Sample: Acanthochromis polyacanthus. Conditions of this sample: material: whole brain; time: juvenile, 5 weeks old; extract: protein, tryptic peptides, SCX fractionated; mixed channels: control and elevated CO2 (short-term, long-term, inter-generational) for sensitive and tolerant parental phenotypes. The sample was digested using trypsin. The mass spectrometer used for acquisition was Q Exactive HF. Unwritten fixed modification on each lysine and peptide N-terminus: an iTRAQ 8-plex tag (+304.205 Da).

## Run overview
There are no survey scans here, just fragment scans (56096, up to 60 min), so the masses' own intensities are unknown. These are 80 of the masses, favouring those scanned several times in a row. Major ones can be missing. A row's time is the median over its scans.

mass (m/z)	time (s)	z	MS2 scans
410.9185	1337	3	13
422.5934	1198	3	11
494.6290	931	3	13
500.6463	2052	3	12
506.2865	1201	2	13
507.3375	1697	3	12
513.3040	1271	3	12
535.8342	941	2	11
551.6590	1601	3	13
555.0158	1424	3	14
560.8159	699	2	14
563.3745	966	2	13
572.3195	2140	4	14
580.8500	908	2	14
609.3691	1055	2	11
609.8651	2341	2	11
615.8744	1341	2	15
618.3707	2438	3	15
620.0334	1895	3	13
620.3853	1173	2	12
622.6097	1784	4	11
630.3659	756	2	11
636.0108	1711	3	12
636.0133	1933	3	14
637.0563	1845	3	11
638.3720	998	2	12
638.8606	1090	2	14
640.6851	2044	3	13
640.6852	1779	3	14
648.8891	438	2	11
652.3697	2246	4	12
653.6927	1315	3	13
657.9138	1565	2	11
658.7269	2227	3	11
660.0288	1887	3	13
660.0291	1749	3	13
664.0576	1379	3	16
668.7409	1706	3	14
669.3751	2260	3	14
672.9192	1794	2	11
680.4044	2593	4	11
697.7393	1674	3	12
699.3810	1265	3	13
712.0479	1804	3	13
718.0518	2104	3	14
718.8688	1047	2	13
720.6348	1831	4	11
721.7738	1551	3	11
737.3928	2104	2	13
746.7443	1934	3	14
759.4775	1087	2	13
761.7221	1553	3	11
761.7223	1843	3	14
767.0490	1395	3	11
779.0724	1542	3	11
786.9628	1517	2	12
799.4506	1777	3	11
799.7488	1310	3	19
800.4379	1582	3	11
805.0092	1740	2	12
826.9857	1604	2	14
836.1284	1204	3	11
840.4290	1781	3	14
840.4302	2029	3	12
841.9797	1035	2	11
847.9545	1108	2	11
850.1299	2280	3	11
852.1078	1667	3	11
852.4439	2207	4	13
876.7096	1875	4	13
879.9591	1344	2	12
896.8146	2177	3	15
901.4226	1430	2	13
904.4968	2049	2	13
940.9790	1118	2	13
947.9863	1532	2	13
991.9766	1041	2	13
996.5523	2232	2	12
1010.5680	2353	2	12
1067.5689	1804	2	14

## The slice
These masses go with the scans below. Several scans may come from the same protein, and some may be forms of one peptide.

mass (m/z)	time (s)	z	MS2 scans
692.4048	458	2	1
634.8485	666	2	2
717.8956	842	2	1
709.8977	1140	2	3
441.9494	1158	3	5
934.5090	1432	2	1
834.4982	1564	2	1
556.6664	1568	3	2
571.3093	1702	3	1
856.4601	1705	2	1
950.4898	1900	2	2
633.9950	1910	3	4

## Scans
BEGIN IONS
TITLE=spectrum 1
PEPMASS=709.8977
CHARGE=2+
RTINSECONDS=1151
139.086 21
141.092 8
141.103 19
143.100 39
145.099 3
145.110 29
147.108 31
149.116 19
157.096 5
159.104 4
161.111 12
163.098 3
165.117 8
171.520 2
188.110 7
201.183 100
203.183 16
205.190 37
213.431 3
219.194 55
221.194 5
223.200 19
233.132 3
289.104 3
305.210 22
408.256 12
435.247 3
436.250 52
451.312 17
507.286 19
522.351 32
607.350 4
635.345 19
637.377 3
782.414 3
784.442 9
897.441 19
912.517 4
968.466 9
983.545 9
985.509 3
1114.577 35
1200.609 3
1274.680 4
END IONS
Fragment ions:
451.312  y1 +K
522.351  y2 +A
637.377  y3 +D
784.442  y4 +F
912.517  y5 +Q
983.545  y6 +A
436.250  b1 +M
507.286  b2 +A
635.345  b3 +Q
782.414  b4 +F
897.441  b5 +D
968.466  b6 +A
408.256  a1
607.350  a3
305.210  tag ion
Shortlist:
#1 MAQFDAK 0.99

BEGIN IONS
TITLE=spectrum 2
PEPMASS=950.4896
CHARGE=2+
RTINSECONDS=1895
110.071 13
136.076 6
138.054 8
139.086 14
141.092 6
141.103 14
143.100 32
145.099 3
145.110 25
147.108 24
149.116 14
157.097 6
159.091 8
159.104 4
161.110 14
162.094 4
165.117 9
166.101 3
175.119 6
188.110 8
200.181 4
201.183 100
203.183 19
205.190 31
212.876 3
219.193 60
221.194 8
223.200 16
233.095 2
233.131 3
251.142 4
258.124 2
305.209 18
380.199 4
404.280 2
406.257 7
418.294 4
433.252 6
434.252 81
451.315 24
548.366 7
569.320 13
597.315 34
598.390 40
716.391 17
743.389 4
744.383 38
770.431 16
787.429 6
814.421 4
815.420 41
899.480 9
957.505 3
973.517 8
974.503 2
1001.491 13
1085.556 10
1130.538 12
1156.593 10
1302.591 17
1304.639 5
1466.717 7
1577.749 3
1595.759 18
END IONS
Fragment ions:
451.315  y1 +K
598.390  y2 +F
770.431  y4 +GD
899.480  y5 +E
1085.556  y6 +W
1156.593  y7 +A
1466.717  y9 +YF
434.252  b1 +E
597.315  b2 +Y
744.383  b3 +F
815.420  b4 +A
1001.491  b5 +W
1130.538  b6 +E
1302.591  b8 +GD
406.257  a1
569.320  a2
716.391  a3
787.429  a4
258.124  AW internal
136.076  Imm-Y
159.091  Imm-W
305.209  tag ion
Shortlist:
#1 EYFAWEGDFK 0.99

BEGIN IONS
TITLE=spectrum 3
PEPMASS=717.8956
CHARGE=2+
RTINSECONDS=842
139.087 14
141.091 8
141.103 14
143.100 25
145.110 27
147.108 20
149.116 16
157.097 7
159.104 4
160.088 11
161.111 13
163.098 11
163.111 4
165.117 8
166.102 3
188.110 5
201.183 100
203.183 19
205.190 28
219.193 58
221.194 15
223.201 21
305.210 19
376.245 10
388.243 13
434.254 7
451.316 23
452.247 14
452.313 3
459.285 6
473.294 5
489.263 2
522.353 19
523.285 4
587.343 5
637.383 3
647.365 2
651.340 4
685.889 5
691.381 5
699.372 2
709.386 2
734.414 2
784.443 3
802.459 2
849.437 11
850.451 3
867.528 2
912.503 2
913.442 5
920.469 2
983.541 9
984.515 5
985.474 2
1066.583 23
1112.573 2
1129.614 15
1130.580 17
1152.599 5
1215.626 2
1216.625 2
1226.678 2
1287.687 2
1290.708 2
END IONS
Against scan 1, the neutral mass is about 16.00 Da heavier. Recurring here: that scan's y1, y2, y3, y4, y5 and y6. Shifted by that mass: that scan's b1 to 452.247, b2 to 523.285, b3 to 651.340, b5 to 913.442.
Fragment ions:
451.316  y1 +K
522.353  y2 +A
637.383  y3 +D
784.443  y4 +F
912.503  y5 +Q
983.541  y6 +A
452.247  b1 +M[Oxidation]
523.285  b2 +A
651.340  b3 +Q
913.442  b5 +FD
459.285  b2-CH4SO
587.343  b3-CH4SO
734.414  b4-CH4SO
849.437  b5-CH4SO
920.469  b6-CH4SO
709.386  precursor-NH3^2
305.210  tag ion
Shortlist:
#1 M[Oxidation]AQFDAK 0.90

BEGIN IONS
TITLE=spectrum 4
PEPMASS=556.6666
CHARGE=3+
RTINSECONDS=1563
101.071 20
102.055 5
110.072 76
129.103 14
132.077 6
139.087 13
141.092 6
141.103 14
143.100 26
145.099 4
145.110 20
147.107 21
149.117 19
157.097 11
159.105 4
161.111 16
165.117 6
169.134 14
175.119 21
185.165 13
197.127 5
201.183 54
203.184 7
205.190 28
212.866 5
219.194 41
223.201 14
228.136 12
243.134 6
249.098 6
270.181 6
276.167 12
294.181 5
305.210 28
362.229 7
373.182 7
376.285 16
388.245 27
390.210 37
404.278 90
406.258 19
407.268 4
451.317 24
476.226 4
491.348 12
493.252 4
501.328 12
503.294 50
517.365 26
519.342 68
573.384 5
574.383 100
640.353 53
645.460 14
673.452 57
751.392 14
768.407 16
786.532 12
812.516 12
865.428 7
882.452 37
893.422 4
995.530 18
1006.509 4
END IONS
Fragment ions:
175.119  y1 +R
276.167  y2 +T
390.210  y3 +N
503.294  y4 +L
640.353  y5 +H
768.407  y6 +Q
882.452  y7 +N
995.530  y8 +L
404.278  b1 +V
517.365  b2 +L
574.383  b3 +G
673.452  b4 +V
786.532  b5 +L
373.182  y3-NH3
751.392  y6-NH3
865.428  y7-NH3
376.285  a1
645.460  a4
129.103  GV-CO internal
157.097  GV internal
228.136  LN internal
270.181  LGV internal
493.252  LNQH internal
101.071  Imm-Q
110.072  Imm-H
305.210  tag ion
Shortlist:
#1 VLGVLNQHLNTR 0.99

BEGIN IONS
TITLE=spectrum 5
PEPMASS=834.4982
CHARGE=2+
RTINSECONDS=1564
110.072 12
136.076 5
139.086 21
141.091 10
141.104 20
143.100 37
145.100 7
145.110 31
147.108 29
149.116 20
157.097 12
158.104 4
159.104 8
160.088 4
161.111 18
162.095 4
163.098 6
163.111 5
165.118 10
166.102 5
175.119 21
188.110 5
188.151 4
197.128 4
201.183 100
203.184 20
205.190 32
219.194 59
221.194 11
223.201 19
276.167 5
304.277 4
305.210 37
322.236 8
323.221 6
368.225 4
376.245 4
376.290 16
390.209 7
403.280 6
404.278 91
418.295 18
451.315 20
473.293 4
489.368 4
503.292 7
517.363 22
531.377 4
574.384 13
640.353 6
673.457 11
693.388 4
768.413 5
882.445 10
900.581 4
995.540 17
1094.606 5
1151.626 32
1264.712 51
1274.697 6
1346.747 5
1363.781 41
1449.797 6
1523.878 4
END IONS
Same neutral mass as scan 4, in a different charge state and at about the same time. Shared peaks include scan 4's y1, y2, y3, y4, y5, y6, y7 and y8.
Fragment ions:
175.119  y1 +R
276.167  y2 +T
390.209  y3 +N
503.292  y4 +L
640.353  y5 +H
768.413  y6 +Q
882.445  y7 +N
995.540  y8 +L
1094.606  y9 +V
1151.626  y10 +G
1264.712  y11 +L
404.278  b1 +V
517.363  b2 +L
574.384  b3 +G
673.457  b4 +V
900.581  b6 +LN
376.290  a1
489.368  a2
110.072  Imm-H
305.210  tag ion
Shortlist:
#1 VLGVLNQHLNTR 0.99

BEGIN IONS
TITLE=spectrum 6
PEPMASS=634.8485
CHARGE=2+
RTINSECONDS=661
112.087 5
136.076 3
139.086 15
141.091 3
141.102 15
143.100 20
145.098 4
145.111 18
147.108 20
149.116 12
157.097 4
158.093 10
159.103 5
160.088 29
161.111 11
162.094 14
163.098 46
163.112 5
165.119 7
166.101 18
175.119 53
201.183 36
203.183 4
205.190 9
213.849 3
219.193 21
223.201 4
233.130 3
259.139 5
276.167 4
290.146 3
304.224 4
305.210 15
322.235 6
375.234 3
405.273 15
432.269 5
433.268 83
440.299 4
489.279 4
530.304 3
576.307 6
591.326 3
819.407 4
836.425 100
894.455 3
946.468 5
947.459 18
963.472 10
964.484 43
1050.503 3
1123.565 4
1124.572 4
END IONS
Fragment ions:
175.119  y1 +R
276.167  y2 +T
375.234  y3 +V
489.279  y4 +N
576.307  y5 +S
836.425  y7 +PY
433.268  b1 +Q
894.455  b5
158.093  y1-NH3
259.139  y2-NH3
819.407  y7-NH3
405.273  a1
112.087  Imm-R-NH3
136.076  Imm-Y
305.210  tag ion
Shortlist:
#1 QPYSNVTR 0.99

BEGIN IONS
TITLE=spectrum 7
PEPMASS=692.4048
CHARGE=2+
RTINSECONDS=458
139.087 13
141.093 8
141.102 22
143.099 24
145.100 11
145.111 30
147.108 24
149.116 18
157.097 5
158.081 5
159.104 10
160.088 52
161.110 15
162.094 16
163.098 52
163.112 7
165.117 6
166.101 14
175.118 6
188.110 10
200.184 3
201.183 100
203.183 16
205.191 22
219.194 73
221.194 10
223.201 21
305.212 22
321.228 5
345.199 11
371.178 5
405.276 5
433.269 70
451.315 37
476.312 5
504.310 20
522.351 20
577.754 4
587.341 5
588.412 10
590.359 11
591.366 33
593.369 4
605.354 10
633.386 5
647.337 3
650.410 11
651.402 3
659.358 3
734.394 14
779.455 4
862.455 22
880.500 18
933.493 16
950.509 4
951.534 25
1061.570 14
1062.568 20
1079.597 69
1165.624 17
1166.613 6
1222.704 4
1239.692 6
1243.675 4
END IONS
Fragment ions:
451.315  y1 +K
522.351  y2 +A
650.410  y3 +Q
779.455  y4 +E
880.500  y5 +T
951.534  y6 +A
433.269  b1 +Q
504.310  b2 +A
605.354  b3 +T
734.394  b4 +E
862.455  b5 +Q
933.493  b6 +A
633.386  y3-NH3
587.341  b3-H2O
405.276  a1
476.312  a2
305.212  tag ion
Shortlist:
#1 QATEQAK 0.99

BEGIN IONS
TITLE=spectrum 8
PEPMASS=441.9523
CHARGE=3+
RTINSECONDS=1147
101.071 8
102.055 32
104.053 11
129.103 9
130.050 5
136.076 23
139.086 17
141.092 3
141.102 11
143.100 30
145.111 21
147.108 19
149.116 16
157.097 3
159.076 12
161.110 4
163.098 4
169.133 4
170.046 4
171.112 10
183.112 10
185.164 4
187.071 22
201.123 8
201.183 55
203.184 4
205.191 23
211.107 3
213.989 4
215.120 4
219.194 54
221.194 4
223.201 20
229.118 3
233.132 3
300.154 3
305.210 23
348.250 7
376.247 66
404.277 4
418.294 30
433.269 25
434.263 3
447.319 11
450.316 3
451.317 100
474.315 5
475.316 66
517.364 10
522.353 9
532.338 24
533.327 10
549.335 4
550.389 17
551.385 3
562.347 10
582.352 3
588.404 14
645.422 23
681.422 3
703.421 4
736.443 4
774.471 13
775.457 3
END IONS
Fragment ions:
451.317  y1 +K
550.389  y2 +V
736.443  y4 +GE
376.247  b1 +A
475.316  b2 +V
588.404  b3 +L
645.422  b4 +G
774.471  b5 +E
348.250  a1
447.319  a2
300.154  LGE internal
102.055  Imm-E
305.210  tag ion
Shortlist:
#1 AVLGEVK 0.98

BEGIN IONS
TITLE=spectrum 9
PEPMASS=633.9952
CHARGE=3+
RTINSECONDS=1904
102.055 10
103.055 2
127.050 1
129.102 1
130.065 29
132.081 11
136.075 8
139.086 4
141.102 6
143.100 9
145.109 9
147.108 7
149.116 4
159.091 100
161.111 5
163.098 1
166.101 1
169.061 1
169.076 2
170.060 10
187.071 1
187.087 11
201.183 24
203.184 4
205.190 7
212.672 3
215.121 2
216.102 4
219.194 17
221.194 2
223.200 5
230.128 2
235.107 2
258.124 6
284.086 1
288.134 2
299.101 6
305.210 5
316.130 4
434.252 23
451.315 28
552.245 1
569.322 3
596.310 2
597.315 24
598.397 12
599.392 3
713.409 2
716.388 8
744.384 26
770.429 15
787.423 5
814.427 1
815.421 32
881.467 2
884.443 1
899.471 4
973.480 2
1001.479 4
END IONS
The same neutral mass as scan 2, in a different charge state and at about the same time. Recurring here: scan 2's b1, b2, b3, b4, y1, y4 and y5.
Fragment ions:
451.315  y1 +K
713.409  y3 +DF
770.429  y4 +G
899.471  y5 +E
434.252  b1 +E
597.315  b2 +Y
744.384  b3 +F
815.421  b4 +A
881.467  y5-H2O
569.322  a2
716.388  a3
787.423  a4
169.061  EG-H2O internal
187.071  EG internal
230.128  AW-CO internal
258.124  AW internal
288.134  WE-CO internal
316.130  WE internal
102.055  Imm-E
136.075  Imm-Y
159.091  Imm-W
305.210  tag ion
Shortlist:
#1 EYFAWEGDFK 0.99

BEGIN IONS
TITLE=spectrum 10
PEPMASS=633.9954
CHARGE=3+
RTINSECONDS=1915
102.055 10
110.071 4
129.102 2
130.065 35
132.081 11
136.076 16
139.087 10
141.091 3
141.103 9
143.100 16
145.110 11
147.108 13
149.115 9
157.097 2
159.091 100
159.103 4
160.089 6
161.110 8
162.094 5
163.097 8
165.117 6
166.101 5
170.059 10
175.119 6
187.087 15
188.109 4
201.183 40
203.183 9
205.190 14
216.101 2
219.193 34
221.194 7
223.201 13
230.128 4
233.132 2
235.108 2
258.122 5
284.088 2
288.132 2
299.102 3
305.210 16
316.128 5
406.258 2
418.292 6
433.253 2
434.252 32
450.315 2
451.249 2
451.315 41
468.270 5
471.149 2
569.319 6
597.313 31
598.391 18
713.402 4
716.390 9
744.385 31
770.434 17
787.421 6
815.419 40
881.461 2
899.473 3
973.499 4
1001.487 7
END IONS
Same neutral mass as scan 2, in a different charge state and at about the same time. The peaks in common include that scan's b2, b3, b4, b5, y1, y2, y4 and y5.
Fragment ions:
451.315  y1 +K
598.391  y2 +F
713.402  y3 +D
770.434  y4 +G
899.473  y5 +E
434.252  b1 +E
597.313  b2 +Y
744.385  b3 +F
815.419  b4 +A
1001.487  b5 +W
881.461  y5-H2O
406.258  a1
569.319  a2
716.390  a3
787.421  a4
973.499  a5
230.128  AW-CO internal
258.122  AW internal
288.132  WE-CO internal
316.128  WE internal
102.055  Imm-E
136.076  Imm-Y
159.091  Imm-W
305.210  tag ion
Shortlist:
#1 EYFAWEGDFK 0.99

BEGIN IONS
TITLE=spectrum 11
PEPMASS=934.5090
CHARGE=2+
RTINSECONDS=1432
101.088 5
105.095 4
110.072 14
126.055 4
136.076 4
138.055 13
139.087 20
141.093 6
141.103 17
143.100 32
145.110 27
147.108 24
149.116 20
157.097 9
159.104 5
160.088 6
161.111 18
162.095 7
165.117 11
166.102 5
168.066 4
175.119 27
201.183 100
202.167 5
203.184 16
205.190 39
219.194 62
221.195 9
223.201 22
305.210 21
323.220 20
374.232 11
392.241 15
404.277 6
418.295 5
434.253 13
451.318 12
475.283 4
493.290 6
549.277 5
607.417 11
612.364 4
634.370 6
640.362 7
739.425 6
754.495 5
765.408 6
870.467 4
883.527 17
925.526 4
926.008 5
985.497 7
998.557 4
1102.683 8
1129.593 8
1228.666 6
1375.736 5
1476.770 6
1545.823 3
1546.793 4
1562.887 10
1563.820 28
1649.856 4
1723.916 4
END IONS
Fragment ions:
175.119  y1 +R
607.417  y2 +K
754.495  y3 +F
883.527  y4 +E
998.557  y5 +D
1129.593  y6 +M
1228.666  y7 +V
1375.736  y8 +F
1476.770  y9 +T
392.241  b1 +S
493.290  b2 +T
640.362  b3 +F
739.425  b4 +V
870.467  b5 +M
985.497  b6 +D
475.283  b2-H2O
612.364  a3
926.008  precursor-NH3^2
305.210  tag ion
Shortlist:
#1 STFVMDEFKR 0.99

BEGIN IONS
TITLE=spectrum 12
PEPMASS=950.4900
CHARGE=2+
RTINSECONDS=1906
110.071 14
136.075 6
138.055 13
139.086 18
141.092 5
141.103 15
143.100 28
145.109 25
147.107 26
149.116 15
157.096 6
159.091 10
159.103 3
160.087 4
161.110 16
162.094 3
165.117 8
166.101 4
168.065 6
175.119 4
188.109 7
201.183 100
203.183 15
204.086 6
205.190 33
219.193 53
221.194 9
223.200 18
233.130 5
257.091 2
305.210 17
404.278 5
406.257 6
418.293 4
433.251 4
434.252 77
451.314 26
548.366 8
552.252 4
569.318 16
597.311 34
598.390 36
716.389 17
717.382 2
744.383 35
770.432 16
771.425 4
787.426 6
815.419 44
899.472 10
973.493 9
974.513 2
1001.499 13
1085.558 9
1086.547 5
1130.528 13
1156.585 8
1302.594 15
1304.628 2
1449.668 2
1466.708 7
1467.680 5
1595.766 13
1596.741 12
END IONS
The same precursor as scan 2 and at about the same time. Shared peaks include scan 2's b8, y1, y2, y4, y5, y6, y7 and y9.
Fragment ions:
451.314  y1 +K
598.390  y2 +F
770.432  y4 +GD
899.472  y5 +E
1085.558  y6 +W
1156.585  y7 +A
1466.708  y9 +YF
434.252  b1 +E
597.311  b2 +Y
744.383  b3 +F
815.419  b4 +A
1001.499  b5 +W
1130.528  b6 +E
1302.594  b8 +GD
1449.668  b9 +F
406.257  a1
569.318  a2
716.389  a3
787.426  a4
136.075  Imm-Y
159.091  Imm-W
305.210  tag ion
Shortlist:
#1 EYFAWEGDFK 0.99

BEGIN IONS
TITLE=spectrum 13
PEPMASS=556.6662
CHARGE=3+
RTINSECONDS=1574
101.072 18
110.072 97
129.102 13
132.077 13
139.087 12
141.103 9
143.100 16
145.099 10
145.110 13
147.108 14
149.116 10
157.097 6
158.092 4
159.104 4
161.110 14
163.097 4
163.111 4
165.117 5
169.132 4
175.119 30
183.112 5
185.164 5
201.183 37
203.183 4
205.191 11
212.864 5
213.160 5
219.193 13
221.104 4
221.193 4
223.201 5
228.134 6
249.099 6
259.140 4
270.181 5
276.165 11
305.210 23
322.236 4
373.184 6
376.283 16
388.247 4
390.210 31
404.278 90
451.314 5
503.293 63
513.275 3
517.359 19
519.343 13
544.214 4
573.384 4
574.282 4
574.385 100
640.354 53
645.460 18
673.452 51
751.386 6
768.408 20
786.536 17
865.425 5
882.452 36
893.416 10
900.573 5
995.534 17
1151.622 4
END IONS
Same precursor as scan 4 and at about the same time. Shared peaks include that scan's y1, y2, y3, y4, y5, y6, y7 and y8.
Fragment ions:
175.119  y1 +R
276.165  y2 +T
390.210  y3 +N
503.293  y4 +L
640.354  y5 +H
768.408  y6 +Q
882.452  y7 +N
995.534  y8 +L
1151.622  y10 +GV
404.278  b1 +V
517.359  b2 +L
574.385  b3 +G
673.452  b4 +V
786.536  b5 +L
900.573  b6 +N
158.092  y1-NH3
259.140  y2-NH3
373.184  y3-NH3
751.386  y6-NH3
865.425  y7-NH3
376.283  a1
645.460  a4
129.102  GV-CO internal
157.097  GV internal
185.164  VL-CO internal
213.160  VL internal
228.134  LN internal
270.181  LGV internal
101.072  Imm-Q
110.072  Imm-H
305.210  tag ion
Shortlist:
#1 VLGVLNQHLNTR 0.99

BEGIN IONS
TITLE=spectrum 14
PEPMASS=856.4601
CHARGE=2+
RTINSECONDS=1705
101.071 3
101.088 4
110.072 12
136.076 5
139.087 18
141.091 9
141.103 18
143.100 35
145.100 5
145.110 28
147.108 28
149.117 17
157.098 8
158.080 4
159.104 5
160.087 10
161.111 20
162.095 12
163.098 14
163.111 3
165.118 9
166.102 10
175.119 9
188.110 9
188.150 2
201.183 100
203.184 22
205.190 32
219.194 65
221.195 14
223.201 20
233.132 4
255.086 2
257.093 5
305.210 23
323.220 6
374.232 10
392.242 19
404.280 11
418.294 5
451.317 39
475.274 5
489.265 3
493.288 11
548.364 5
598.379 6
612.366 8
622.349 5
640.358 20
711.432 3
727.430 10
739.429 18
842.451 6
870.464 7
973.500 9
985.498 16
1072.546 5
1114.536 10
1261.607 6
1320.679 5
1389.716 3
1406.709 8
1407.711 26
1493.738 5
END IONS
Compared with scan 11, this peptide measures about 156.10 Da lighter. Recurring here: scan 11's b1, b2, b3, b4, b5 and b6. Moved by the same mass: that scan's y2 to 451.317 (y1 here), y4 to 727.430 (y3 here), y5 to 842.451 (y4 here), y6 to 973.500 (y5 here), y7 to 1072.546 (y6 here).
Fragment ions:
451.317  y1 +K
598.379  y2 +F
727.430  y3 +E
842.451  y4 +D
973.500  y5 +M
1072.546  y6 +V
1320.679  y8 +TF
392.242  b1 +S
493.288  b2 +T
640.358  b3 +F
739.429  b4 +V
870.464  b5 +M
985.498  b6 +D
1114.536  b7 +E
1261.607  b8 +F
475.274  b2-H2O
622.349  b3-H2O
612.366  a3
711.432  a4
305.210  tag ion
Shortlist:
#1 STFVMDEFK 0.99

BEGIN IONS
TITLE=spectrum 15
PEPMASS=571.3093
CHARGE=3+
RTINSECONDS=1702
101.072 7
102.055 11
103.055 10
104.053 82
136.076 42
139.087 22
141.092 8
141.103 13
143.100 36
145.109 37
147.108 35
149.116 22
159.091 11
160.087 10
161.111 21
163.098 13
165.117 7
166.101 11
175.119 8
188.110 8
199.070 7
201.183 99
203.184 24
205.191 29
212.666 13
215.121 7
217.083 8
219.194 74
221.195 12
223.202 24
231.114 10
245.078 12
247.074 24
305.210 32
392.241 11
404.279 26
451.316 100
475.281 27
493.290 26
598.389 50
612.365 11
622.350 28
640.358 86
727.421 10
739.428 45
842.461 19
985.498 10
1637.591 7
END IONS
The same neutral mass as scan 14, in a different charge state and at about the same time. Recurring here: that scan's b2, b3, b4, b6, y1, y2, y3 and y4.
Fragment ions:
451.316  y1 +K
598.389  y2 +F
727.421  y3 +E
842.461  y4 +D
392.241  b1 +S
493.290  b2 +T
640.358  b3 +F
739.428  b4 +V
985.498  b6 +MD
475.281  b2-H2O
622.350  b3-H2O
612.365  a3
217.083  DE-CO internal
231.114  VM internal
245.078  DE internal
247.074  MD internal
102.055  Imm-E
104.053  Imm-M
305.210  tag ion
Shortlist:
#1 STFVMDEFK 0.99

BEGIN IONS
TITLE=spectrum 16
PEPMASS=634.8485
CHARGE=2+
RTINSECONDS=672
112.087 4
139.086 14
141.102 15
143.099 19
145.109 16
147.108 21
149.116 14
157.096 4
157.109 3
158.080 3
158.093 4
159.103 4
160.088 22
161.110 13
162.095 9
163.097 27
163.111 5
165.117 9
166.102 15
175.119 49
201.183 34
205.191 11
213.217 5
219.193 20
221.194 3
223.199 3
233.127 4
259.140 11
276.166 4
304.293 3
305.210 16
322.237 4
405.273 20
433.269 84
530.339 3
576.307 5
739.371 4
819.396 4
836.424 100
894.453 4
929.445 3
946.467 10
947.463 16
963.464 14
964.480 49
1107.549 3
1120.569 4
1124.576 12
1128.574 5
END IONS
Same precursor as scan 6 and at about the same time. Shared peaks include that scan's b1, b5, y1, y2, y5 and y7.
Fragment ions:
175.119  y1 +R
276.166  y2 +T
576.307  y5 +SNV
739.371  y6 +Y
836.424  y7 +P
433.269  b1 +Q
894.453  b5
157.109  y1-H2O
158.093  y1-NH3
259.140  y2-NH3
819.396  y7-NH3
405.273  a1
112.087  Imm-R-NH3
305.210  tag ion
Shortlist:
#1 QPYSNVTR 0.99

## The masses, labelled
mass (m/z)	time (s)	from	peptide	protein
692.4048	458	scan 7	QATEQAK	Eukaryotic translation elongation factor 1 gamma (A0A3Q1EUH8)
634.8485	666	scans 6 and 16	QPYSNVTR	Eukaryotic translation elongation factor 1 gamma (A0A3Q1EUH8)
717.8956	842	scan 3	M[Oxidation]AQFDAK	Eukaryotic translation elongation factor 1 gamma (A0A3Q1EUH8)
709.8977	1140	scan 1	MAQFDAK	Eukaryotic translation elongation factor 1 gamma (A0A3Q1EUH8)
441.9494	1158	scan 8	AVLGEVK	Eukaryotic translation elongation factor 1 gamma (A0A3Q1EUH8)
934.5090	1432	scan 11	STFVMDEFKR	Eukaryotic translation elongation factor 1 gamma (A0A3Q1EUH8)
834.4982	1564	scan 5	VLGVLNQHLNTR	Eukaryotic translation elongation factor 1 gamma (A0A3Q1EUH8)
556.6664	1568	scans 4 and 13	VLGVLNQHLNTR	Eukaryotic translation elongation factor 1 gamma (A0A3Q1EUH8)
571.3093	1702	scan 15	STFVMDEFK	Eukaryotic translation elongation factor 1 gamma (A0A3Q1EUH8)
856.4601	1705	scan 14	STFVMDEFK	Eukaryotic translation elongation factor 1 gamma (A0A3Q1EUH8)
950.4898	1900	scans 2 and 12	EYFAWEGDFK	Eukaryotic translation elongation factor 1 gamma (A0A3Q1EUH8)
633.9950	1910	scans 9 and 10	EYFAWEGDFK	Eukaryotic translation elongation factor 1 gamma (A0A3Q1EUH8)

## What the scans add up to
- Scans 1, 2, 3, 4, 5, 6, 7, 8, 9, 10, 11, 12, 13, 14, 15 and 16: 8 peptides of Eukaryotic translation elongation factor 1 gamma (A0A3Q1EUH8). These scans cover residues 126-132, 138-149, 182-189, 202-208, 213-219, 286-295 and 415-424 of its 437 residues.